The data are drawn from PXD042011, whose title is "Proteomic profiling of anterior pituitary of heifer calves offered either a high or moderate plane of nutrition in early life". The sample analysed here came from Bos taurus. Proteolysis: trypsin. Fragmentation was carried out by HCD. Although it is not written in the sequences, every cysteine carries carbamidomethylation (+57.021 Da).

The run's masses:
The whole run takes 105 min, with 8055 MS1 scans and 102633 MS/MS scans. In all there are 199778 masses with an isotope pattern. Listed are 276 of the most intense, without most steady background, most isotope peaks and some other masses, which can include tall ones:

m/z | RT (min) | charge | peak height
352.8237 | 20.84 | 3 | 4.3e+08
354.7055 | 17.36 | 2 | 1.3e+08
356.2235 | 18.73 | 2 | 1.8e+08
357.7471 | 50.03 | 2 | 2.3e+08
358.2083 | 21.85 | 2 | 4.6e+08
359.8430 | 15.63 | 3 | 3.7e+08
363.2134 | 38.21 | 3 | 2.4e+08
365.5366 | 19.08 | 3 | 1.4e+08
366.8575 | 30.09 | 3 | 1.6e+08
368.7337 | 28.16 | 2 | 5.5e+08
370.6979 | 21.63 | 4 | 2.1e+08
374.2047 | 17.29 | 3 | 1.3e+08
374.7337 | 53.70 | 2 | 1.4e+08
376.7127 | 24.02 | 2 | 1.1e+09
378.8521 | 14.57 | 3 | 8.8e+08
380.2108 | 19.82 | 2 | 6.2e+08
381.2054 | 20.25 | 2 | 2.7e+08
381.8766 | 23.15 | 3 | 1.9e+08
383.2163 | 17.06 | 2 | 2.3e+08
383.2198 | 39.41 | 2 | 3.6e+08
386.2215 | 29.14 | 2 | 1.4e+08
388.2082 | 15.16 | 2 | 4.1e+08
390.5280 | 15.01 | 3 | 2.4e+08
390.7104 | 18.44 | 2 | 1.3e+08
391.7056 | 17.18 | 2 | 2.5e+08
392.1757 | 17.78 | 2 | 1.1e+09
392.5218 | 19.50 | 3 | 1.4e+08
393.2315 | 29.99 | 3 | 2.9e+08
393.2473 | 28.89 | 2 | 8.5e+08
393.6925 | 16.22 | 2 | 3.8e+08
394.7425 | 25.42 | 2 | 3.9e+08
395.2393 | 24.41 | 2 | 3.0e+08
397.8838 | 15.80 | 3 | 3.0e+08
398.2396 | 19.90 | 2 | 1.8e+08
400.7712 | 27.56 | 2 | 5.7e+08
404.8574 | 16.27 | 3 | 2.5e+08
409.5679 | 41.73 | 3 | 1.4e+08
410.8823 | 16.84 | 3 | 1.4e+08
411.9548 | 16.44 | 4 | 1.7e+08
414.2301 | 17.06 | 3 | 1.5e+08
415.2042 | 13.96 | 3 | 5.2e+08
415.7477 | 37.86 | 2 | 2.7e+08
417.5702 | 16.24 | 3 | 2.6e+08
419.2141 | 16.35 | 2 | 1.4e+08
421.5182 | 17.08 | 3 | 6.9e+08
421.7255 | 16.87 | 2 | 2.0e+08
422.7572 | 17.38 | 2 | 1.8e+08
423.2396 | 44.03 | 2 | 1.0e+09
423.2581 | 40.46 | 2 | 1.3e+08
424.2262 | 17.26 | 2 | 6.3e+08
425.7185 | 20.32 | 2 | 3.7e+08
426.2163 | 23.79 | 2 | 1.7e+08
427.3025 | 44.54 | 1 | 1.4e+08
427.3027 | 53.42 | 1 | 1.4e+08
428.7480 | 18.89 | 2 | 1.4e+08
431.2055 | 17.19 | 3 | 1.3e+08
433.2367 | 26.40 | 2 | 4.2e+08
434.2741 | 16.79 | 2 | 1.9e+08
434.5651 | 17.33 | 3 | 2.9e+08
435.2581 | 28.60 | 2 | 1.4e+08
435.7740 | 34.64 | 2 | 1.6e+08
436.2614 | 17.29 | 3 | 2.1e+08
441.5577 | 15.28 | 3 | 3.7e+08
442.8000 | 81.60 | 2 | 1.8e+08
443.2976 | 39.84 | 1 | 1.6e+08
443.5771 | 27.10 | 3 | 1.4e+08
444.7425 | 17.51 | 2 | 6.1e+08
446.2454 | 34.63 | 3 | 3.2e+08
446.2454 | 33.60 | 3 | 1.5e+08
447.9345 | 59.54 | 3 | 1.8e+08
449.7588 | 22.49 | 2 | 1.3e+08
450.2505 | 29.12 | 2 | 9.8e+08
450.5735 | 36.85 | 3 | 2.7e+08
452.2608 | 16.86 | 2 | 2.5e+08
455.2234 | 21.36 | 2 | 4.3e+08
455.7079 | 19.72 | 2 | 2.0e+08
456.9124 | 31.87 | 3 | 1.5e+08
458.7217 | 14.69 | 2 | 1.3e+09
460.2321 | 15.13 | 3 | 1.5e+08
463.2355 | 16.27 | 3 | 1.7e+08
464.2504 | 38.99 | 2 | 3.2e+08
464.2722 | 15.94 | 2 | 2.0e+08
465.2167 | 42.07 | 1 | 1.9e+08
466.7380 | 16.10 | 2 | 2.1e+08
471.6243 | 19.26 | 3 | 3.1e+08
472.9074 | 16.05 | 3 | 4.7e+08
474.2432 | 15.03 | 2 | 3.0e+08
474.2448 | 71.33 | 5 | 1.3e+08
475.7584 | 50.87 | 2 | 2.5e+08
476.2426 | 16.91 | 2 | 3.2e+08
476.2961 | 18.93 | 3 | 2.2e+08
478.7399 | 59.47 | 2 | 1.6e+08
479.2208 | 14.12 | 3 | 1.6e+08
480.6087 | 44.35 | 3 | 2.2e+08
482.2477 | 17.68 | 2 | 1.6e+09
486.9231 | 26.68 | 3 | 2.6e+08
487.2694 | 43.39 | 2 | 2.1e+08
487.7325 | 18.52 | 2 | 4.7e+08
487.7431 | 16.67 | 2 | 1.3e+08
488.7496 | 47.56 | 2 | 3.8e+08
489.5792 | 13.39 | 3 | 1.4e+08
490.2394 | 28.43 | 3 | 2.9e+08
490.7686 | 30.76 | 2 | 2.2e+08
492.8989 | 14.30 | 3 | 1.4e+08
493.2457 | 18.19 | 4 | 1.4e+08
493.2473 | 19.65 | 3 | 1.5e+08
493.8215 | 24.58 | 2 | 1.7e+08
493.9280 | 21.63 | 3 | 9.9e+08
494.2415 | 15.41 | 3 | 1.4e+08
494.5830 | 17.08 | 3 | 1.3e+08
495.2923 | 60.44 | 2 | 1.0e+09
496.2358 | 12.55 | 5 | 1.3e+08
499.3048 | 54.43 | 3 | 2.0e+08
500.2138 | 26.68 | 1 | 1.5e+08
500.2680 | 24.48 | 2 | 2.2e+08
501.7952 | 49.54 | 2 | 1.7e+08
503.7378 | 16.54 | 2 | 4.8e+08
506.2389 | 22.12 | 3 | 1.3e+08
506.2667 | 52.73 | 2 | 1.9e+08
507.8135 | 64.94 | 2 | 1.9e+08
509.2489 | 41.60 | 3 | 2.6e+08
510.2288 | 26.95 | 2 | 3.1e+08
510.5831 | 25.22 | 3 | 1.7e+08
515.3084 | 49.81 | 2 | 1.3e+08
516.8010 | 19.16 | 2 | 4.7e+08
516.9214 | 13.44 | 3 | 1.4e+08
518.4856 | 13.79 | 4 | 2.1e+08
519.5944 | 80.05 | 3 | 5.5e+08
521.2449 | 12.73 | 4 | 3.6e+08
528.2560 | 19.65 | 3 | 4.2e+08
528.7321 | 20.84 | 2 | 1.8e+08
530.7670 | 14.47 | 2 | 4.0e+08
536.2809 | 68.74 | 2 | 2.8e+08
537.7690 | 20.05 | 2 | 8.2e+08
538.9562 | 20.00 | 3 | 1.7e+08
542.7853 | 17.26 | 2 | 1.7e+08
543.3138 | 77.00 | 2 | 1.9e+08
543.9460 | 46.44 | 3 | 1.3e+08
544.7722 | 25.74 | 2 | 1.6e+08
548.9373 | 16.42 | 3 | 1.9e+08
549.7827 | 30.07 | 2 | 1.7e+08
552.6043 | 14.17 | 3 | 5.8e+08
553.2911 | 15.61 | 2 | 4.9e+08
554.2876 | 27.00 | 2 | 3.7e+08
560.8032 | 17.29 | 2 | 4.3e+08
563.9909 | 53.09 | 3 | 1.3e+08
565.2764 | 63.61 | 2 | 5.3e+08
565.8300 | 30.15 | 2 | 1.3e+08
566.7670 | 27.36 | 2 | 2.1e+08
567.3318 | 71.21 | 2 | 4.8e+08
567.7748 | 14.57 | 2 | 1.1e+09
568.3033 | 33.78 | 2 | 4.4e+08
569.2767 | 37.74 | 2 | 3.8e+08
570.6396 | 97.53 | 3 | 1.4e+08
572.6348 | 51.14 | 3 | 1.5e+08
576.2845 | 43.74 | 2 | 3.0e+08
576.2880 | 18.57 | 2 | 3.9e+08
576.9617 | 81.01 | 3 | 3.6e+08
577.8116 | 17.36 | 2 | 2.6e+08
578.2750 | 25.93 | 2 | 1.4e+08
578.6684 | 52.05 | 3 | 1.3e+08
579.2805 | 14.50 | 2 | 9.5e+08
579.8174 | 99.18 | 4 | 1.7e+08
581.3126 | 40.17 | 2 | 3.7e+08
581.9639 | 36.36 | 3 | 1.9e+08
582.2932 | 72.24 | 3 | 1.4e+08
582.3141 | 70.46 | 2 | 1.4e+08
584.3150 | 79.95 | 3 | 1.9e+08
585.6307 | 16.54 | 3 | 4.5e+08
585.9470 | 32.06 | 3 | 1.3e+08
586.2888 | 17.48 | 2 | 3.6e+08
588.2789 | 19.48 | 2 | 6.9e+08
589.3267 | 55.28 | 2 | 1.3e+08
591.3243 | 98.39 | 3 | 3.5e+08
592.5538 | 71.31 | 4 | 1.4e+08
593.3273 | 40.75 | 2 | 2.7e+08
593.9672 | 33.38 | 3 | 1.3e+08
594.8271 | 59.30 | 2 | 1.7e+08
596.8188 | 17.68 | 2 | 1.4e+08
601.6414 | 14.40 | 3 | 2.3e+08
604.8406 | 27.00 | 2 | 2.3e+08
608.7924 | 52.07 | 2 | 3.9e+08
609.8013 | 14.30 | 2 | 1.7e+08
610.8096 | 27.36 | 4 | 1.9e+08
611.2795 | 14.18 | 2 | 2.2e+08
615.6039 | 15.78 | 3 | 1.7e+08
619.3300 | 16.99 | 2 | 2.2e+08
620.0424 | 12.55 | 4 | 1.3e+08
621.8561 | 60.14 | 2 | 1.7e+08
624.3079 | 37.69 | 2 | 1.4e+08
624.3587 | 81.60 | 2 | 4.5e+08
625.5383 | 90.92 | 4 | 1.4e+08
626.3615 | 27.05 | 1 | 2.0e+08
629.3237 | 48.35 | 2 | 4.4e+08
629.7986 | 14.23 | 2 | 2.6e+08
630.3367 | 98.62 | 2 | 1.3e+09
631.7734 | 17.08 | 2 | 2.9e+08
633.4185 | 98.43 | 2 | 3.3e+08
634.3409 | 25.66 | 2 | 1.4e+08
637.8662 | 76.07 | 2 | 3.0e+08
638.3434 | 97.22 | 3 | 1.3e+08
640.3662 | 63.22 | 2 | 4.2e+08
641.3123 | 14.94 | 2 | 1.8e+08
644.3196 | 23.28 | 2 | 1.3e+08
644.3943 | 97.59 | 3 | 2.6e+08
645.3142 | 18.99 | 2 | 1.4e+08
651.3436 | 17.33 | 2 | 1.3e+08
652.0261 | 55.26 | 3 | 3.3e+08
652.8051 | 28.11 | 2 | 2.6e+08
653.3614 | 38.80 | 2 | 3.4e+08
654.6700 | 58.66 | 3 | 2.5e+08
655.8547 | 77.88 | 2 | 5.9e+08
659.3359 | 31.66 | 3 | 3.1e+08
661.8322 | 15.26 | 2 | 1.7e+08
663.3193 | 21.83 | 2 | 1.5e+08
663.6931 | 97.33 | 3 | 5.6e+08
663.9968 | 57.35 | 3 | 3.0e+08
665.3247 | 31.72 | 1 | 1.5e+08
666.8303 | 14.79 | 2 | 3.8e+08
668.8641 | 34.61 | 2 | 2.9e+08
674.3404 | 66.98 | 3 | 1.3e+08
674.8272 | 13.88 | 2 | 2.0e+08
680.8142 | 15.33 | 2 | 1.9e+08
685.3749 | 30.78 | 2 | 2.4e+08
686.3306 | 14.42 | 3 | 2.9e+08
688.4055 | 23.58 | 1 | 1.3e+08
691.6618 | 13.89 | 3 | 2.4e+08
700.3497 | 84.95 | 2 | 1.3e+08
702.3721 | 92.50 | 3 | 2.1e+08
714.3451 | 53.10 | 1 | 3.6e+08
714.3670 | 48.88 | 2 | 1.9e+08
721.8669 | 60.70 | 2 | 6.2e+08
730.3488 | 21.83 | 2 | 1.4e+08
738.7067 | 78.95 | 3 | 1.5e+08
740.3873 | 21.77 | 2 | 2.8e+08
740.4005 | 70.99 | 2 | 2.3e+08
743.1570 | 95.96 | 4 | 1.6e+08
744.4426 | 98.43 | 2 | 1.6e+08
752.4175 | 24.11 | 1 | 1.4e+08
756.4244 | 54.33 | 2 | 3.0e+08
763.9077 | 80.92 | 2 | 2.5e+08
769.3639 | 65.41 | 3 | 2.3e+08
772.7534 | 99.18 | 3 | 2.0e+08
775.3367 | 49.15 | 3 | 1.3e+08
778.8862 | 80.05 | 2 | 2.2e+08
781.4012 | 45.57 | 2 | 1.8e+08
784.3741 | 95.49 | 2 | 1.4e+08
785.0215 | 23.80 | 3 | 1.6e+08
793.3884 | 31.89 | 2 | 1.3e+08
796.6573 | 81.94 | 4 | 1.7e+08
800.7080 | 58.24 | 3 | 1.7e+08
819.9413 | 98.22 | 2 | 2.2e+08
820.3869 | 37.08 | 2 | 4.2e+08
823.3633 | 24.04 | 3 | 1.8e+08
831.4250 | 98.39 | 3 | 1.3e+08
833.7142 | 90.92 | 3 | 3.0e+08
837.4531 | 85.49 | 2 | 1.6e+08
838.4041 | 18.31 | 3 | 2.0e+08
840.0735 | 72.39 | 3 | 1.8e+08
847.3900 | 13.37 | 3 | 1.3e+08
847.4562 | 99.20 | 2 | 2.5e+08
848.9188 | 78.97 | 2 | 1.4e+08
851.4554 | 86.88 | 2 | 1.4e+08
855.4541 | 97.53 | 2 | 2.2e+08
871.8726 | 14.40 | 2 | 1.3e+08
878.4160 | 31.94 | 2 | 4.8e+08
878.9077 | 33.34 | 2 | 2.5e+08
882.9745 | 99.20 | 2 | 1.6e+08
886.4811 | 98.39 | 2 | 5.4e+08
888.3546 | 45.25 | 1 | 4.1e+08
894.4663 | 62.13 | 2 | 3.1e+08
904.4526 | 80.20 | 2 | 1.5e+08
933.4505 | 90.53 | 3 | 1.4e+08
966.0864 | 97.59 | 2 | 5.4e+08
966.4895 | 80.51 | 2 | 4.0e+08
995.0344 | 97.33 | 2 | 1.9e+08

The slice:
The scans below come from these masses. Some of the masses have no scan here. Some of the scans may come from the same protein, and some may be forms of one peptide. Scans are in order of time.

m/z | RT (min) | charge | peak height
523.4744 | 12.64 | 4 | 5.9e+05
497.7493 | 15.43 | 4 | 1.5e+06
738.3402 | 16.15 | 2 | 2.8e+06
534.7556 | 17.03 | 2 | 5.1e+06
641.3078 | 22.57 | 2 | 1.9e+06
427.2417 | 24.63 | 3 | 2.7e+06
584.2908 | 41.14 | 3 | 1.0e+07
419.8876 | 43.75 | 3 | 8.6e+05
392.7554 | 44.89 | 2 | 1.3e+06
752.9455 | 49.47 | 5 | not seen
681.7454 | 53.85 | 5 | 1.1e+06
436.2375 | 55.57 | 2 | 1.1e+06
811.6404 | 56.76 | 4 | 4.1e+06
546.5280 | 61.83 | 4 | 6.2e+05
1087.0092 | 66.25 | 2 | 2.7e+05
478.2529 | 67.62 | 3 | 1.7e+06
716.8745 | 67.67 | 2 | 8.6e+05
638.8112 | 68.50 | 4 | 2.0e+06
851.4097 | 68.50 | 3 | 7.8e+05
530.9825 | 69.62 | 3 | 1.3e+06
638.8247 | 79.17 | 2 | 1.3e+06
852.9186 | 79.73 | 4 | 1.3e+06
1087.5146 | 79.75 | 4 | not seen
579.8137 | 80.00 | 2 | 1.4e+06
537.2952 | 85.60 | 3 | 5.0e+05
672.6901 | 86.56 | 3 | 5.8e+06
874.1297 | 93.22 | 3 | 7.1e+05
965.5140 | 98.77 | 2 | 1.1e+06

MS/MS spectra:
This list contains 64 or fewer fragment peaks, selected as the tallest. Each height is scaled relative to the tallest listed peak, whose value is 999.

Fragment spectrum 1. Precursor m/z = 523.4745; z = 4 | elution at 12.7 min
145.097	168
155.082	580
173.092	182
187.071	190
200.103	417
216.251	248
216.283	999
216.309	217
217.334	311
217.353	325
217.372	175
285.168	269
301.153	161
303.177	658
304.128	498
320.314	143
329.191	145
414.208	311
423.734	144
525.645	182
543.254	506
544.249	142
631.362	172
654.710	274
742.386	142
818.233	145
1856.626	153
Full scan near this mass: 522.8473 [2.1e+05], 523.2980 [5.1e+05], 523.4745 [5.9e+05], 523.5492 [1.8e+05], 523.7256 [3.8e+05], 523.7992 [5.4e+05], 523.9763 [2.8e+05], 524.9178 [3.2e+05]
Top candidate: RQEEEGEDDYRHEDQR, 90%
From: Cell surface A33 antigen (GPA33, F1MHQ1)
Assignments: 303.177 [y2] | 285.168 [b2] | 414.208 [b3] | 543.254 [b4]

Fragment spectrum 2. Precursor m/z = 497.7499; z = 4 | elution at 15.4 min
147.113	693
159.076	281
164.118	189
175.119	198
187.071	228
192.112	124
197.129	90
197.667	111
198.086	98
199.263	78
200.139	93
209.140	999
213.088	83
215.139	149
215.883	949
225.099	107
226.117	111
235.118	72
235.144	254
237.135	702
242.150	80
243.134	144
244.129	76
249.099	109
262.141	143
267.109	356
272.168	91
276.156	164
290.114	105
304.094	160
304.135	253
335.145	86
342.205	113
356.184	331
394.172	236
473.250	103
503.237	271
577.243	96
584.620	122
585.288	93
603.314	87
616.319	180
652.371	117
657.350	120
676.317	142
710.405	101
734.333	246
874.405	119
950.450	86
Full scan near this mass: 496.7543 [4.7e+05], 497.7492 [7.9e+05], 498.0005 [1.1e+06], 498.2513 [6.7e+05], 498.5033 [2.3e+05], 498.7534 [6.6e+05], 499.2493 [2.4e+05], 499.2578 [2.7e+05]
Top candidate: HVHEIQSHMGRLETADK, 80%; none of these, 20%
From: Golgi SNAP receptor complex member 2 (GOSR2, F1N652), if the peptide is right
Assignments: 147.113 [y1] | 262.141 [y2] | 584.620 [y15³⁺] | 237.135 [b2] | 503.237 [b4] | 616.319 [b5] | 244.129 [y2-H2O] | 356.184 [b3-H2O] | 950.450 [b8-H2O] | 209.140 [a2]

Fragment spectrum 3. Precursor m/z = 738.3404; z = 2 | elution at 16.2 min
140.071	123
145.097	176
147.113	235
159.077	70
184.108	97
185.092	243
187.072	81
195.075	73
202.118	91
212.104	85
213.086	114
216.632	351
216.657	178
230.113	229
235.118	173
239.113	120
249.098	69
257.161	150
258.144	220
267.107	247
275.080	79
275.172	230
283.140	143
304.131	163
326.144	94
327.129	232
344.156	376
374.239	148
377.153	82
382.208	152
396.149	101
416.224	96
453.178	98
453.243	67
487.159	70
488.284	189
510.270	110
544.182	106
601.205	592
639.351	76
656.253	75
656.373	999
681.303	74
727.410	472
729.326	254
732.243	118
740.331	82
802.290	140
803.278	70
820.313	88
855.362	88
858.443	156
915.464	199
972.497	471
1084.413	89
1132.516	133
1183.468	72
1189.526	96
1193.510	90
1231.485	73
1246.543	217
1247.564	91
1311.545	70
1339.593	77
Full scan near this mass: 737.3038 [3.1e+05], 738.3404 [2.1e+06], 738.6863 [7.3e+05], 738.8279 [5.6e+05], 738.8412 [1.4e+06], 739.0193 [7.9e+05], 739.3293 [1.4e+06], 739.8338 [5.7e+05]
Top candidate: QTGGCGGMAPANVQK, 99%
From: Aminoacyl tRNA synthase complex-interacting multifunctional protein 2 (AIMP2, Q0II26)
Assignments: 147.113 [y1] | 275.172 [y2] | 374.239 [y3] | 488.284 [y4] | 656.373 [y6] | 727.410 [y7] | 858.443 [y8] | 915.464 [y9] | 972.497 [y10] | 1132.516 [y11] | 1189.526 [y12] | 1246.543 [y13] | 230.113 [b2] | 344.156 [b4] | 820.313 [b9] | 257.161 [y2-H2O] | 258.144 [y2-NH3] | 639.351 [y6-NH3] | 212.104 [b2-H2O] | 213.086 [b2-NH3] | 326.144 [b4-H2O] | 327.129 [b4-NH3] | 487.159 [b5-NH3] | 544.182 [b6-NH3] | 601.205 [b7-NH3] | 732.243 [b8-NH3] | 802.290 [b9-H2O] | 803.278 [b9-NH3] | 1084.413 [b12-H2O] | 1311.545 [b14-H2O] | 202.118 [a2] | 729.326 [p-H2O²⁺] | 159.077 [TG internal] | 275.080 [GGC internal] | 283.140 [PAN internal] | 382.208 [PANV internal] | 510.270 [PANVQ internal]

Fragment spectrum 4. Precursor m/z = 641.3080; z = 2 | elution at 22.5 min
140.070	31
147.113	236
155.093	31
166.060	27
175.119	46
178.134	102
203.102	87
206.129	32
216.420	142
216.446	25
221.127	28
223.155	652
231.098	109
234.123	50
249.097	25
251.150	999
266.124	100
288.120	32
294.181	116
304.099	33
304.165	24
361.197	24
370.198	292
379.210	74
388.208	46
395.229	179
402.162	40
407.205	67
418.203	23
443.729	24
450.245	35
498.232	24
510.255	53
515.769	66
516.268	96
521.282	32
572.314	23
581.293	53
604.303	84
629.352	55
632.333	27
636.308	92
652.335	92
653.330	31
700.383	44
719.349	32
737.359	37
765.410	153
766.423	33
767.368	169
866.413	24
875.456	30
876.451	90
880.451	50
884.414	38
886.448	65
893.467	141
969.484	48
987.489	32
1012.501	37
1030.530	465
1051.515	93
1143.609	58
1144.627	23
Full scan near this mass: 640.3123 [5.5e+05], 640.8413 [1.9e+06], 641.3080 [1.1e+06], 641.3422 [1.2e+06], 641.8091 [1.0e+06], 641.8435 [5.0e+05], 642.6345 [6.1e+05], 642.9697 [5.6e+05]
Top candidate: TEGNIYSVNER, 90%
From: Interferon-induced, double-stranded RNA-activated protein kinase (EIF2AK2, A0AAA9SKC5)
Assignments: 175.119 [y1] | 304.165 [y2] | 418.203 [y3] | 604.303 [y5] | 767.368 [y6] | 880.451 [y7] | 1051.515 [y9] | 231.098 [b2] | 288.120 [b3] | 402.162 [b4] | 203.102 [a2]

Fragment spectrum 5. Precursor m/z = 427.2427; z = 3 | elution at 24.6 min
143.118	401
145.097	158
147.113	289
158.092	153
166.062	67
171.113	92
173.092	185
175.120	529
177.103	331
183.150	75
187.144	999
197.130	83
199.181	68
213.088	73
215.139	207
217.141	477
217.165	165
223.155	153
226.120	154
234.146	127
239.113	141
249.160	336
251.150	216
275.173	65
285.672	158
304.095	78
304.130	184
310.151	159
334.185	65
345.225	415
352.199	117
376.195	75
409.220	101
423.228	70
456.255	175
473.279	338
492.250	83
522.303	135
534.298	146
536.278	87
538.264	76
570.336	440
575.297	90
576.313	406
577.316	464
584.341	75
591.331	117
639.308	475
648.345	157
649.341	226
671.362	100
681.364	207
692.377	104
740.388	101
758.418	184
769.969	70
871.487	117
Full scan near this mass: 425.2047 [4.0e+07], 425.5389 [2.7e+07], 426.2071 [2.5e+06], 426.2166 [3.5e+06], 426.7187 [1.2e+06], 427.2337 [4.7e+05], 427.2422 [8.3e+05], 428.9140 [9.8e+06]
Top candidate: VATHLSTPQGLR, 99%
From: Tenascin-R (TNR, E1BKN2)
Assignments: 175.120 [y1] | 345.225 [y3] | 473.279 [y4] | 570.336 [y5] | 285.672 [y5²⁺] | 758.418 [y7] | 171.113 [b2] | 409.220 [b4] | 522.303 [b5] | 158.092 [y1-NH3] | 456.255 [y4-NH3] | 591.331 [b6-H2O] | 692.377 [b7-H2O] | 143.118 [a2] | 310.151 [ATH internal] | 352.199 [THL internal]

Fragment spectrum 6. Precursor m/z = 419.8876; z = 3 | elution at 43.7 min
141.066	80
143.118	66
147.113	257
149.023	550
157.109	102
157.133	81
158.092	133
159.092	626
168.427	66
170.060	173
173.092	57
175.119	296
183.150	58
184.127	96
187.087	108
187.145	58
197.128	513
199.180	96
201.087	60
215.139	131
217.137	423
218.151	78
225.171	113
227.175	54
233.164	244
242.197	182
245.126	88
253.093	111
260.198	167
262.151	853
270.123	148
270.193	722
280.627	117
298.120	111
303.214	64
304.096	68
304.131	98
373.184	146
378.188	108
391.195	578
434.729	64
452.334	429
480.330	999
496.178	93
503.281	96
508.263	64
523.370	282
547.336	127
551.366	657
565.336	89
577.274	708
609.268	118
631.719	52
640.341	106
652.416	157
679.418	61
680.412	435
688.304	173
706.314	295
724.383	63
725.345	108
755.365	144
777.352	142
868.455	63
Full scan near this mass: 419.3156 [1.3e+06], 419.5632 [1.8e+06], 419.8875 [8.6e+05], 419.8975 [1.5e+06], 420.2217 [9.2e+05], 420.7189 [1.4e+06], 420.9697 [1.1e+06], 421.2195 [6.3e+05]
Top candidate: ELFLDHNELK, 90%
From: Extracellular matrix protein 2 (ECM2, Q3MHH9)
Assignments: 147.113 [y1] | 260.198 [y2] | 640.341 [y5] | 868.455 [y7] | 434.729 [y7²⁺] | 508.263 [y8²⁺] | 503.281 [b4] | 755.365 [b6] | 378.188 [b6²⁺] | 215.139 [a2]

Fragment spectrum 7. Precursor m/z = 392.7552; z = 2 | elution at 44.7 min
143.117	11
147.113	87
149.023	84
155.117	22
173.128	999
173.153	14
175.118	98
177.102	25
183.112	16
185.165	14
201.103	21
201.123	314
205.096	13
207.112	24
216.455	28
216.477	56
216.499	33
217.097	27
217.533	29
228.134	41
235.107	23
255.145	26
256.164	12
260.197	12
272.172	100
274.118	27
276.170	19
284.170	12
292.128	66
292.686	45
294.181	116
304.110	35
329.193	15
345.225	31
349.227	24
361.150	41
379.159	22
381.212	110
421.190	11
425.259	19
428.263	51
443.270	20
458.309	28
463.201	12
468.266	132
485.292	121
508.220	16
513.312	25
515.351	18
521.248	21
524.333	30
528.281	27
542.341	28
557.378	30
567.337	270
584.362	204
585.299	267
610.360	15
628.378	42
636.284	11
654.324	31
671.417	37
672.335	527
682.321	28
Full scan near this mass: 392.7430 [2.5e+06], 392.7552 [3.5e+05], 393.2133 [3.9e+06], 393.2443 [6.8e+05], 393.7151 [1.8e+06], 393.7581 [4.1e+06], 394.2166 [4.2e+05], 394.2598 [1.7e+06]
Top candidate: INVIGLR, 90%
From: Extracellular matrix protein 2 (ECM2, Q3MHH9)
Assignments: 175.118 [y1] | 345.225 [y3] | 458.309 [y4] | 557.378 [y5] | 671.417 [y6] | 228.134 [b2]
Probable second peptide in the scan: LSGFSFK (2+, m/z 393.21): 147.113 [y1] | 201.123 [b2] | 294.181 [y2] | 381.212 [y3] | 528.281 [y4] | 585.299 [y5] | 672.335 [y6]

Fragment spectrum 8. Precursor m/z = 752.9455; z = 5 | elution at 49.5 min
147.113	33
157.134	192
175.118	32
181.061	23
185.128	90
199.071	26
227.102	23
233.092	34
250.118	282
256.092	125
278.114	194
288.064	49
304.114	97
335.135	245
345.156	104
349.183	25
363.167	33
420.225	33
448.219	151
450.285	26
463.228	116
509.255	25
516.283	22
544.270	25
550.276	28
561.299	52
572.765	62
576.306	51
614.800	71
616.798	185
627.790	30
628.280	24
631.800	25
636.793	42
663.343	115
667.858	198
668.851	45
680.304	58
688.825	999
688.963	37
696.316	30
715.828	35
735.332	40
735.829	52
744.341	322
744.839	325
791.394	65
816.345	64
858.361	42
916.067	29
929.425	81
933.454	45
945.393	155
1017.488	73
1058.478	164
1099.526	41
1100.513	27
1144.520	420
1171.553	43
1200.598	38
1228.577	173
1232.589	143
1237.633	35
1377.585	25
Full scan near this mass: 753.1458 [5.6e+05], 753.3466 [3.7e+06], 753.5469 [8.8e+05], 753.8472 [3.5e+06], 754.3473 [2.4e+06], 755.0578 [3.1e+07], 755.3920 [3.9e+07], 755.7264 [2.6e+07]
Top candidate: ALATLNHPNIVHYHNCWDGHDYDPEQSLNSSR, 90%
From: Interferon-induced, double-stranded RNA-activated protein kinase (EIF2AK2, A0AAA9SKC5)
Assignments: 175.118 [y1] | 349.183 [y3] | 463.228 [y4] | 576.306 [y5] | 663.343 [y6] | 791.394 [y7] | 1017.488 [y9] | 509.255 [y9²⁺] | 185.128 [b2] | 157.134 [a2]

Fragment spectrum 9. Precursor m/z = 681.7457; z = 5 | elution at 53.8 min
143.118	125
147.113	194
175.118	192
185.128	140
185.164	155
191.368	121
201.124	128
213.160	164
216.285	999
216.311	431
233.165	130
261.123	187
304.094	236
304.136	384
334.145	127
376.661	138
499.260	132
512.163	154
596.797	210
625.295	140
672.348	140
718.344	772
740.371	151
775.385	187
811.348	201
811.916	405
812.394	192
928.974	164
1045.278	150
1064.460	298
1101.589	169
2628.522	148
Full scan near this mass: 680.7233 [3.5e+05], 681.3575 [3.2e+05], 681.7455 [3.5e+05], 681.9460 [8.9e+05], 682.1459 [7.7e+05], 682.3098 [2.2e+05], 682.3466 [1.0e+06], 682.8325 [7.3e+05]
Top candidate: ADFREPNTEVPRPIPHIGADYIPTEEERR, 60%; none of these, 40%
From: a variant or close relative of OCIA domain-containing protein 1 (Ociad1, Q5E948), if the peptide is right
Assignments: 175.118 [y1] | 718.344 [y5] | 596.797 [y9²⁺] | 334.145 [b3] | 811.916 [b14²⁺] | 928.974 [b16²⁺]

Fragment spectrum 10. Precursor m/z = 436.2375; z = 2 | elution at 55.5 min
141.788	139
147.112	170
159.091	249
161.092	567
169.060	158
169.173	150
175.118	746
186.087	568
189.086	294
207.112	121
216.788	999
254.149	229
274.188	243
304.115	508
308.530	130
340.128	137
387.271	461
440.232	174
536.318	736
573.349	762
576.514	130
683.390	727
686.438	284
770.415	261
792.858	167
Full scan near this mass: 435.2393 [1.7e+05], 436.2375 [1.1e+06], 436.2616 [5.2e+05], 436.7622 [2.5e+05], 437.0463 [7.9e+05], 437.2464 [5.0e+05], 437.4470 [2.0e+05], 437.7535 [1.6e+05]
Top candidate: TSFTFLR, 95%
From: Protein-serine/threonine kinase (PDK2, Q29RH8)
Assignments: 175.118 [y1] | 536.318 [y4] | 683.390 [y5] | 770.415 [y6] | 189.086 [b2] | 161.092 [a2]

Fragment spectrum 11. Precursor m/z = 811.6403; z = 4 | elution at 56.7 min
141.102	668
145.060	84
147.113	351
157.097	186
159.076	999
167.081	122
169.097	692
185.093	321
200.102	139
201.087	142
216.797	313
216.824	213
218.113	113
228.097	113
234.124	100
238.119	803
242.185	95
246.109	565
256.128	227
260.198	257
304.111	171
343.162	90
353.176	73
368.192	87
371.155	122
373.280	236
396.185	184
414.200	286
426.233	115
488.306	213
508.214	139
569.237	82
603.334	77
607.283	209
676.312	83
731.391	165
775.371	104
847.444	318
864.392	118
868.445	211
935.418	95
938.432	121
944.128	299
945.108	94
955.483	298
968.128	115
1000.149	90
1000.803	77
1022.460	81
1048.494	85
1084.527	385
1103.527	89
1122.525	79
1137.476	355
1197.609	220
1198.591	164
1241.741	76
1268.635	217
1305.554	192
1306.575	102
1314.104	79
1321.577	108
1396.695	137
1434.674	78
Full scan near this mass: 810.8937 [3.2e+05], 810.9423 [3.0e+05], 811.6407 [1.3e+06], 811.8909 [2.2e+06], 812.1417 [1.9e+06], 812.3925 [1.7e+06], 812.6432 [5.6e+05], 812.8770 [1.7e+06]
Top candidate: TGSPAPSADHVQEASDPSLQALESHQDDILK, 99%
From: Aminoacyl tRNA synthase complex-interacting multifunctional protein 2 (AIMP2, Q0II26)
Assignments: 147.113 [y1] | 260.198 [y2] | 373.280 [y3] | 488.306 [y4] | 603.334 [y5] | 731.391 [y6] | 868.445 [y7] | 955.483 [y8] | 1084.527 [y9] | 1197.609 [y10] | 1268.635 [y11] | 1396.695 [y12] | 847.444 [y15²⁺] | 1048.494 [y19²⁺] | 944.128 [y26³⁺] | 1000.149 [y28³⁺] | 159.076 [b2] | 246.109 [b3] | 343.162 [b4] | 414.200 [b5] | 242.185 [y2-H2O] | 1103.527 [y20-H2O²⁺] | 228.097 [b3-H2O] | 396.185 [b5-H2O] | 218.113 [a3] | 141.102 [PA-CO internal] | 145.060 [GS internal] | 157.097 [SP-CO internal] | 167.081 [SP-H2O internal] | 169.097 [PA internal] | 185.093 [SP internal] | 200.102 [QA internal] | 201.087 [EA internal] | 238.119 [SPA-H2O internal] | 256.128 [SPA internal] | 371.155 [PSAD internal] | 426.233 [PSLQ internal] | 508.214 [PSADH internal] | 607.283 [PSADHV internal]

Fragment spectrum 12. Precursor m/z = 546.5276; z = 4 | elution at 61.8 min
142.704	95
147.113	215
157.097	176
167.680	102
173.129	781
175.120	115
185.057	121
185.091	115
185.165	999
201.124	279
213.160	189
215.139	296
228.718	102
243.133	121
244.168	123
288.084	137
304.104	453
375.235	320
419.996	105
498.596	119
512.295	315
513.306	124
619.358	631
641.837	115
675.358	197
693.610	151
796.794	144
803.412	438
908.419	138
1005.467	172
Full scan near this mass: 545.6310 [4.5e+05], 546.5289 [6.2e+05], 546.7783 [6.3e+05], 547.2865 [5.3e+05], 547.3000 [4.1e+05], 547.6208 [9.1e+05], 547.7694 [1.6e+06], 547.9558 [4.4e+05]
Top candidate: LVDDGIDRVSFYGAYHSLR, 90%
From: Extracellular matrix protein 2 (ECM2, Q3MHH9)
Assignments: 175.120 [y1] | 375.235 [y3] | 512.295 [y4] | 675.358 [y5] | 803.412 [y7] | 213.160 [b2] | 185.165 [a2] | 288.084 [DDG internal]

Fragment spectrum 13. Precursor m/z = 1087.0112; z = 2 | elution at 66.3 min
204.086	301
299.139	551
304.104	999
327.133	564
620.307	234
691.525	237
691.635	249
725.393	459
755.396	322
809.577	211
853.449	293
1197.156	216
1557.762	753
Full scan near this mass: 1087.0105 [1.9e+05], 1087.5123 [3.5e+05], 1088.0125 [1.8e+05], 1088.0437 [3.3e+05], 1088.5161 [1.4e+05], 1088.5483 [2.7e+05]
Top candidate: YYMASPDLEIQEINASNSK, 60%; none of these, 40%
From: Protein-serine/threonine kinase (PDK2, Q29RH8), if the peptide is right
Assignments: 620.307 [y6] | 1557.762 [y14] | 327.133 [b2] | 299.139 [a2]

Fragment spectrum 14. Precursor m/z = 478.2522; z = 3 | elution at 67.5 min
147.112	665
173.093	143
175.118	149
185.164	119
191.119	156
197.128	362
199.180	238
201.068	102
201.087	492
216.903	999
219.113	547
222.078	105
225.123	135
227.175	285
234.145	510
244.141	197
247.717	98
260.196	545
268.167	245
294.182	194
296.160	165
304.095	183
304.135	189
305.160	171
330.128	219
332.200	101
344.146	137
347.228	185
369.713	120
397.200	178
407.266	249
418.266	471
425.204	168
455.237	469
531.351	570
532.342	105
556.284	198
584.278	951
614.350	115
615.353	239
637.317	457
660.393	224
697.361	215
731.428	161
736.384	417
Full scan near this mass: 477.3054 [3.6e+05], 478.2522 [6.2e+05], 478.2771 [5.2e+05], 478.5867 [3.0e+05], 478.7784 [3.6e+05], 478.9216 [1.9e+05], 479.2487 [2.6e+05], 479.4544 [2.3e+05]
Top candidate: RSPNELVDDLFK, 99%
From: NSFL1 cofactor p47 (NSFL1C, Q3SZC4)
Assignments: 147.112 [y1] | 294.182 [y2] | 407.266 [y3] | 637.317 [y5] | 736.384 [y6] | 244.141 [b2] | 455.237 [b4] | 584.278 [b5] | 697.361 [b6] | 219.113 [b4-H2O²⁺] | 556.284 [a5] | 330.128 [VDD internal] | 344.146 [DDL internal]

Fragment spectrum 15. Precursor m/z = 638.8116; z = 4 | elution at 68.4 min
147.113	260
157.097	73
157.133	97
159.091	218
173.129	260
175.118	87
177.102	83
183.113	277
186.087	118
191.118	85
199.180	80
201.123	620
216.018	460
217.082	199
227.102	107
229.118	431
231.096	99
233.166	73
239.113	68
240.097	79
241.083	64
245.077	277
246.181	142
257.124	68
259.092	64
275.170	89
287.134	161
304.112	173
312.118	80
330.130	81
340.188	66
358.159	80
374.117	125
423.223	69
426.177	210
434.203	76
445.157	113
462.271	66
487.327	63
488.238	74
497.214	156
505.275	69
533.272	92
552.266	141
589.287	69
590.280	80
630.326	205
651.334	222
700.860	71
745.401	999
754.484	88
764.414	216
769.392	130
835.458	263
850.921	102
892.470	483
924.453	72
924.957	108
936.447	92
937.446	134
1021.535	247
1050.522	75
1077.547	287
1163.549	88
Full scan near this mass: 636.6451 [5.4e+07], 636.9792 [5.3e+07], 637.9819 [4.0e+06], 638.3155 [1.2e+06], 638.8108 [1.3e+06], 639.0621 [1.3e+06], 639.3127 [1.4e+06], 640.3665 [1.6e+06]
Top candidate: LDEEAFFYHSNCREPGIAGLVK, 90%
From: Thymocyte nuclear protein 1 (THYN1, A0AAA9TG00)
Assignments: 147.113 [y1] | 246.181 [y2] | 487.327 [y5] | 754.484 [y8] | 700.860 [y13²⁺] | 769.392 [y14²⁺] | 850.921 [y15²⁺] | 924.453 [y16²⁺] | 229.118 [b2] | 358.159 [b3] | 201.123 [a2] | 924.957 [y16²⁺ isotope]

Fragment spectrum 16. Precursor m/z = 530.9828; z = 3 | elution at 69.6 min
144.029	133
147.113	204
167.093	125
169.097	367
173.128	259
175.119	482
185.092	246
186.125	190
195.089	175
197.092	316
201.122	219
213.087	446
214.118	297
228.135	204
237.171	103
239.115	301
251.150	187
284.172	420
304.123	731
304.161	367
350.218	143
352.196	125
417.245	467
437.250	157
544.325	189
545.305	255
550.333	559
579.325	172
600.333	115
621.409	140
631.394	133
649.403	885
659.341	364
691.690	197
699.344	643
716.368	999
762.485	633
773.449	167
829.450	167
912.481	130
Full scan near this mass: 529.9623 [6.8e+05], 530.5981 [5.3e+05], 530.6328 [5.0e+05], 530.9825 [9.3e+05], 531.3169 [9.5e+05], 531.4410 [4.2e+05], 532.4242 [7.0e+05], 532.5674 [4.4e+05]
Top candidate: SLVHLVLIGNQIER, 99%
From: Extracellular matrix protein 2 (ECM2, Q3MHH9)
Assignments: 175.119 [y1] | 304.161 [y2] | 417.245 [y3] | 545.305 [y4] | 659.341 [y5] | 716.368 [y6] | 829.450 [y7] | 201.122 [b2] | 437.250 [b4] | 550.333 [b5] | 649.403 [b6] | 762.485 [b7] | 699.344 [y6-NH3] | 631.394 [b6-H2O] | 173.128 [a2] | 621.409 [a6] | 251.150 [HL internal] | 350.218 [LVH internal]

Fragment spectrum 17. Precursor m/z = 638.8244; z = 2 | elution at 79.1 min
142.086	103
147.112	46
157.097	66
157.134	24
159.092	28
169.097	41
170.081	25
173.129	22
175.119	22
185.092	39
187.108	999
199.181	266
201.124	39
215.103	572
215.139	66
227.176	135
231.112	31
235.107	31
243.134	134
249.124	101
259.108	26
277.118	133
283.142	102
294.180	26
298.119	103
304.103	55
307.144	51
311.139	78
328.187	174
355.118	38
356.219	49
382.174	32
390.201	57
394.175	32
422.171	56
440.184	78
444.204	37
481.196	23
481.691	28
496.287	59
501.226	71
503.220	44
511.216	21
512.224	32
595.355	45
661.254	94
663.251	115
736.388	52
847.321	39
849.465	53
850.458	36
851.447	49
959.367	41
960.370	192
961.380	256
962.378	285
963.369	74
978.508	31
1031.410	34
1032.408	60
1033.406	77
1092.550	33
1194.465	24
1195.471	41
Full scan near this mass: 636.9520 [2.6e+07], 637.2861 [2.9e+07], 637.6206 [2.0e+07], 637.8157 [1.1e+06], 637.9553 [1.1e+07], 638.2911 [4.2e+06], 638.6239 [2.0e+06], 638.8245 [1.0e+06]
Against scan 14, this peptide measures about 156.10 Da lighter. Shared peaks include that scan's y1, y2 and y6.
Top candidate: SPNELVDDLFK, 90%
From: NSFL1 cofactor p47 (NSFL1C, Q3SZC4)
Assignments: 147.112 [y1] | 294.180 [y2] | 736.388 [y6] | 849.465 [y7] | 978.508 [y8] | 1092.550 [y9] | 185.092 [b2] | 157.097 [a2]

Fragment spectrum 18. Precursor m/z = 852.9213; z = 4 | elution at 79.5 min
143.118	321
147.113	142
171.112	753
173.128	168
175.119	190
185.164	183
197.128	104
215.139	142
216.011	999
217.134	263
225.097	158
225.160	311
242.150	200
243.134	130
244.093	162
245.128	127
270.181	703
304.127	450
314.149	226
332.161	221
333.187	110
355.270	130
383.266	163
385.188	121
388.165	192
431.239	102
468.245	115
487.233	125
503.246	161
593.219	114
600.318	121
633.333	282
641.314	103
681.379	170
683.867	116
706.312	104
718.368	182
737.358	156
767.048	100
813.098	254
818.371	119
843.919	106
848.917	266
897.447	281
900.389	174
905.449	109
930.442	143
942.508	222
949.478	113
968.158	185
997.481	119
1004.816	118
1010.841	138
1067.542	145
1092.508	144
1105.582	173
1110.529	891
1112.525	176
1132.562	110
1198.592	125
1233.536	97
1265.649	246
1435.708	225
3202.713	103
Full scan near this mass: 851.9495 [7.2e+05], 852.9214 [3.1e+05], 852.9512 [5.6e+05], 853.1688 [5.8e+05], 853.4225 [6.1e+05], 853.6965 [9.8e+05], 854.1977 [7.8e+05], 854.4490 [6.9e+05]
Top candidate: EMLPHYEPIPFSASLNESTPTGITDHIAQGR, 90%
From: a variant or close relative of OCIA domain-containing protein 1 (Ociad1, Q5E948)
Assignments: 175.119 [y1] | 431.239 [y4] | 681.379 [y6] | 897.447 [y8] | 1067.542 [y10] | 1265.649 [y12] | 633.333 [y12²⁺] | 683.867 [y13²⁺] | 848.917 [y16²⁺] | 905.449 [y17²⁺] | 767.048 [y22³⁺] | 900.389 [b7] | 1110.529 [b9] | 1435.708 [y14-H2O] | 718.368 [y14-H2O²⁺] | 1092.508 [b9-H2O] | 1112.525 [b20-NH3²⁺] | 314.149 [PFS-H2O internal] | 332.161 [PFS internal] | 503.246 [YEPI internal] | 737.358 [PHYEPI internal]

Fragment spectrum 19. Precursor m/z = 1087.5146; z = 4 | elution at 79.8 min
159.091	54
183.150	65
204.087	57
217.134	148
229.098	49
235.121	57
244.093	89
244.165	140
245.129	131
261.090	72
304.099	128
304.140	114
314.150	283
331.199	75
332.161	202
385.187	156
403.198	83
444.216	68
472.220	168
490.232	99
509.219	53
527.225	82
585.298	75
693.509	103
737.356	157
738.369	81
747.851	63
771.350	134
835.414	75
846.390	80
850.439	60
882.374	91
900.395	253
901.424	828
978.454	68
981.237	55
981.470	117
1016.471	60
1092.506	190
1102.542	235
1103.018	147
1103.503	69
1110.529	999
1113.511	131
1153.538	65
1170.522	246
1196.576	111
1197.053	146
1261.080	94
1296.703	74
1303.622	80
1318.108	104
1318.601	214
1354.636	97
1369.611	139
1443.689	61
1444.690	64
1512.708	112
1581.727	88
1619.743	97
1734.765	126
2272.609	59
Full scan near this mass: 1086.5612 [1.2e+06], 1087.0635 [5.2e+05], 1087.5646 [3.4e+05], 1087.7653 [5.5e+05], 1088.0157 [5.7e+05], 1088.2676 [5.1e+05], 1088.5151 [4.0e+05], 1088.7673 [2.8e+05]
Top candidate: EMLPHYEPIPFSASLNESTPTGITDHIAQGPDPNTEESPK, 90%
From: OCIA domain-containing protein 1 (Ociad1, Q5E948)
Assignments: 244.165 [y2] | 331.199 [y3] | 901.424 [y8] | 1016.471 [y9] | 1113.511 [y10] | 1170.522 [y11] | 1369.611 [y13] | 1619.743 [y15] | 1734.765 [y16] | 1102.542 [y21²⁺] | 1196.576 [y23²⁺] | 1261.080 [y24²⁺] | 1318.108 [y25²⁺] | 261.090 [b2] | 771.350 [b6] | 900.395 [b7] | 1110.529 [b9] | 1354.636 [b11] | 1512.708 [b13] | 978.454 [b17²⁺] | 1444.690 [y28-H2O²⁺] | 882.374 [b7-H2O] | 1092.506 [b9-H2O] | 747.851 [b13-H2O²⁺] | 1581.727 [b14-H2O] | 217.134 [PF-CO internal] | 235.121 [PH internal] | 244.093 [NE internal] | 245.129 [PF internal] | 314.150 [PFS-H2O internal] | 332.161 [PFS internal] | 403.198 [PFSA internal] | 490.232 [PFSAS internal] | 527.225 [PHYE internal] | 737.356 [PHYEPI internal] | 1318.601 [y25²⁺ isotope]

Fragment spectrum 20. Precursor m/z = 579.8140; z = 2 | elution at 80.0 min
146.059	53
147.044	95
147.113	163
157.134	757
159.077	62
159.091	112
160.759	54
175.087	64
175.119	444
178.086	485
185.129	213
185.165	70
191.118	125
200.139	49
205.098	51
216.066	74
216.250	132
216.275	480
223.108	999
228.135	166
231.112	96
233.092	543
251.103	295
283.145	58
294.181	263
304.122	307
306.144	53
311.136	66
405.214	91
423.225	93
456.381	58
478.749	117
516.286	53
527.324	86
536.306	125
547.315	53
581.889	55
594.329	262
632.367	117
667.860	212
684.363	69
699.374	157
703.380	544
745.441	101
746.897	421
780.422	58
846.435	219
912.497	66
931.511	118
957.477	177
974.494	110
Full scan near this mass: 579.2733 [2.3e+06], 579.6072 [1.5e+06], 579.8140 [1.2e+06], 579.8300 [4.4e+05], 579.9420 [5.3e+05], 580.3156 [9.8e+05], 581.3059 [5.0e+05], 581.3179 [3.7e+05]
Top candidate: AIQFYLEFK, 99%
From: Clathrin heavy chain 1 (CLTC, P49951)
Assignments: 147.113 [y1] | 294.181 [y2] | 423.225 [y3] | 536.306 [y4] | 699.374 [y5] | 846.435 [y6] | 974.494 [y7] | 185.129 [b2] | 405.214 [y3-H2O] | 957.477 [y7-NH3] | 478.749 [y7-H2O²⁺] | 157.134 [a2]

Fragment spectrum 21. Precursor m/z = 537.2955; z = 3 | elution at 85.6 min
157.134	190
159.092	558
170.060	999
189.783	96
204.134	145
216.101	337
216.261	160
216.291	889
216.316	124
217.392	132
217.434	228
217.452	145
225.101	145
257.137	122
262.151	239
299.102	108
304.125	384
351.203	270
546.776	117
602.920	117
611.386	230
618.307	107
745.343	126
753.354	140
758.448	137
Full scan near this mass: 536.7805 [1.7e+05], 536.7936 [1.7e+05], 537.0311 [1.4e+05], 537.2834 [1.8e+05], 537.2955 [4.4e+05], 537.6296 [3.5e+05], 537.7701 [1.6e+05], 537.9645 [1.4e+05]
Top candidate: RLDLIFVTFQDSR, 90%
From: Transmembrane protein 63C (TMEM63C, F1N285)
Assignments: 262.151 [y2] | 753.354 [y6] | 611.386 [b5] | 758.448 [b6]

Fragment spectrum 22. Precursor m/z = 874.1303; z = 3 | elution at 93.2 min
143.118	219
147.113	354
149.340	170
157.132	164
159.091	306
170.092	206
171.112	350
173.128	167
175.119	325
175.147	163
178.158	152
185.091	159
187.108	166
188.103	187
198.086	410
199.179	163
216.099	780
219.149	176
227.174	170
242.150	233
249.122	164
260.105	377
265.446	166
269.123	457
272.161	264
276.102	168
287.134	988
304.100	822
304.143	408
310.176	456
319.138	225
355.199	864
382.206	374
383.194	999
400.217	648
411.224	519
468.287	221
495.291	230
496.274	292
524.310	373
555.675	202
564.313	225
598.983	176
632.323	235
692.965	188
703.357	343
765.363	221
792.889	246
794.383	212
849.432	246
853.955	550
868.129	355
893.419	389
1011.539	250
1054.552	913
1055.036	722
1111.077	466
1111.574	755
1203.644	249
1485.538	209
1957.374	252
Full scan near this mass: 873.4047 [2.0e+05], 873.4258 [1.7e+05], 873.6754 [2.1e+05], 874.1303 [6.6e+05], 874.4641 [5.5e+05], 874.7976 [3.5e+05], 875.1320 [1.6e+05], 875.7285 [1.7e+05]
Top candidate: QSALISWQPPRAEIENYILTYK, 90%
From: Tenascin-R (TNR, E1BKN2)
Assignments: 147.113 [y1] | 310.176 [y2] | 411.224 [y3] | 524.310 [y4] | 1054.552 [y17²⁺] | 1111.077 [y18²⁺] | 216.099 [b2] | 287.134 [b3] | 400.217 [b4] | 1011.539 [b9] | 853.955 [b15²⁺] | 198.086 [b2-H2O] | 269.123 [b3-H2O] | 382.206 [b4-H2O] | 383.194 [b4-NH3] | 495.291 [b5-H2O] | 496.274 [b5-NH3] | 188.103 [a2] | 868.129 [p-H2O³⁺] | 199.179 [LI-CO internal] | 227.174 [LI internal] | 272.161 [SAL internal] | 159.091 [immonium W] | 1111.574 [y18²⁺ isotope]

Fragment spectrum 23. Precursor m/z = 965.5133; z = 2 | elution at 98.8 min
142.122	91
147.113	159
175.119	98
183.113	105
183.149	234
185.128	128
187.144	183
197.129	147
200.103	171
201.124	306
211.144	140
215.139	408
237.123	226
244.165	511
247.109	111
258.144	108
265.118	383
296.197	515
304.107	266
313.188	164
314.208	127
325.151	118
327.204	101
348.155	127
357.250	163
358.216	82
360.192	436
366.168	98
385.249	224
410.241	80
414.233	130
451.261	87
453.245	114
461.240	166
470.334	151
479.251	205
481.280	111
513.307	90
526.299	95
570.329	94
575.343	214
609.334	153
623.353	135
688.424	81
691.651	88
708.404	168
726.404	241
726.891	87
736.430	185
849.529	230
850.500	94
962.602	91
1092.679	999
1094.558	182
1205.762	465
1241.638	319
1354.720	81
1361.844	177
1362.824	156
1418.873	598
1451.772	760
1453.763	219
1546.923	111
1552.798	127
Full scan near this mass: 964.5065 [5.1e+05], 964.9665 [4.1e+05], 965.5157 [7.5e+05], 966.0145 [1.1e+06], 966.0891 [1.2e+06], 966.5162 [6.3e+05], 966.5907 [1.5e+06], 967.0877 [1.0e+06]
Top candidate: LTYTPIFNEYISLVEK, 99%
From: ADP-ribosylation factor-like protein 2-binding protein (ARL2BP, Q32PC9)
Assignments: 147.113 [y1] | 575.343 [y5] | 688.424 [y6] | 1094.558 [y9] | 1241.638 [y10] | 1354.720 [y11] | 1451.772 [y12] | 726.404 [y12²⁺] | 1552.798 [y13] | 215.139 [b2] | 479.251 [b4] | 258.144 [y2-H2O] | 197.129 [b2-H2O] | 360.192 [b3-H2O] | 461.240 [b4-H2O] | 187.144 [a2] | 348.155 [TYT-H2O internal] | 366.168 [TYT internal]
Probable second peptide in the scan: VTIAQGGVLPNIQAVLLPK (2+, m/z 966.09): 201.124 [b2] | 244.165 [y2] | 314.208 [b3] | 357.250 [y3] | 470.334 [y4] | 1092.679 [y10] | 1205.762 [y11] | 1361.844 [y13] | 1418.873 [y14] | 1546.923 [y15]

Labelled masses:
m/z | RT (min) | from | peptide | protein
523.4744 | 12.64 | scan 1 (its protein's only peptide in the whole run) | RQEEEGEDDYRHEDQR | GPA33 (rests on one peptide)
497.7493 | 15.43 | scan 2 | HVHEIQSHMGRLETADK (uncertain) | GOSR2, if the peptide is right
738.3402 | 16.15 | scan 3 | QTGGCGGMAPANVQK | AIMP2
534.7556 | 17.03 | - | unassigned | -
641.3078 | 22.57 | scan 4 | TEGNIYSVNER | EIF2AK2
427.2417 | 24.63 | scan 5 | VATHLSTPQGLR | TNR
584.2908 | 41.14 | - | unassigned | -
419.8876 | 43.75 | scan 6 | ELFLDHNELK | ECM2
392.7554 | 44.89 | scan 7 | INVIGLR | ECM2
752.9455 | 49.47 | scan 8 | ALATLNHPNIVHYHNCWDGHDYDPEQSLNSSR | EIF2AK2
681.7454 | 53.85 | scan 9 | ADFREPNTEVPRPIPHIGADYIPTEEERR (uncertain) | a variant or close relative of Ociad1, if the peptide is right
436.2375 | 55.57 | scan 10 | TSFTFLR | PDK2
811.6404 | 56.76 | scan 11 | TGSPAPSADHVQEASDPSLQALESHQDDILK | AIMP2
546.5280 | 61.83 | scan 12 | LVDDGIDRVSFYGAYHSLR | ECM2
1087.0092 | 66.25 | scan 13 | YYMASPDLEIQEINASNSK (uncertain) | PDK2, if the peptide is right
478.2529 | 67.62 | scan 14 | RSPNELVDDLFK | NSFL1C
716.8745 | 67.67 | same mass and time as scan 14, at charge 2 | RSPNELVDDLFK | NSFL1C
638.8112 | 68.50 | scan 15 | LDEEAFFYHSNCREPGIAGLVK | THYN1
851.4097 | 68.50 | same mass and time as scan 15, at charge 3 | LDEEAFFYHSNCREPGIAGLVK | THYN1
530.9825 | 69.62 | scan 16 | SLVHLVLIGNQIER | ECM2
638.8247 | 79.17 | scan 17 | SPNELVDDLFK | NSFL1C
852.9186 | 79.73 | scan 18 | EMLPHYEPIPFSASLNESTPTGITDHIAQGR | a variant or close relative of Ociad1
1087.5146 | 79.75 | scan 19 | EMLPHYEPIPFSASLNESTPTGITDHIAQGPDPNTEESPK | Ociad1
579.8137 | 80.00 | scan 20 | AIQFYLEFK | CLTC
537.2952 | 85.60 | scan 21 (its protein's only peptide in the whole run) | RLDLIFVTFQDSR | TMEM63C (rests on one peptide)
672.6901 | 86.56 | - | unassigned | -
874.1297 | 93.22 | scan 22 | QSALISWQPPRAEIENYILTYK | TNR
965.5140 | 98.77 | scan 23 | LTYTPIFNEYISLVEK | ARL2BP

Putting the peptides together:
- Scans 3 and 11: 2 peptides of Aminoacyl tRNA synthase complex-interacting multifunctional protein 2 (AIMP2, Q0II26). These scans cover residues 34-64 and 287-301 of its 320 residues.
- Scans 4 and 8: 2 peptides of Interferon-induced, double-stranded RNA-activated protein kinase (EIF2AK2, A0AAA9SKC5). These scans cover residues 194-204 and 253-284 of its 479 residues.
- Scans 5 and 22: 2 peptides of Tenascin-R (TNR, E1BKN2). These scans cover residues 411-422 and 1055-1076 of its 1358 residues.
- Scans 6, 7, 12 and 16: 4 peptides of Extracellular matrix protein 2 (ECM2, Q3MHH9). These scans cover residues 492-498, 538-551 and 574-602 of its 680 residues.
- Scans 14 and 17: 2 peptides of NSFL1 cofactor p47 (NSFL1C, Q3SZC4). These scans cover residues 113-124 of its 370 residues.
- Scans 18 and 19: 2 peptides of OCIA domain-containing protein 1 (Ociad1, Q5E948) or of its close relatives. Scan 9 may belong here too.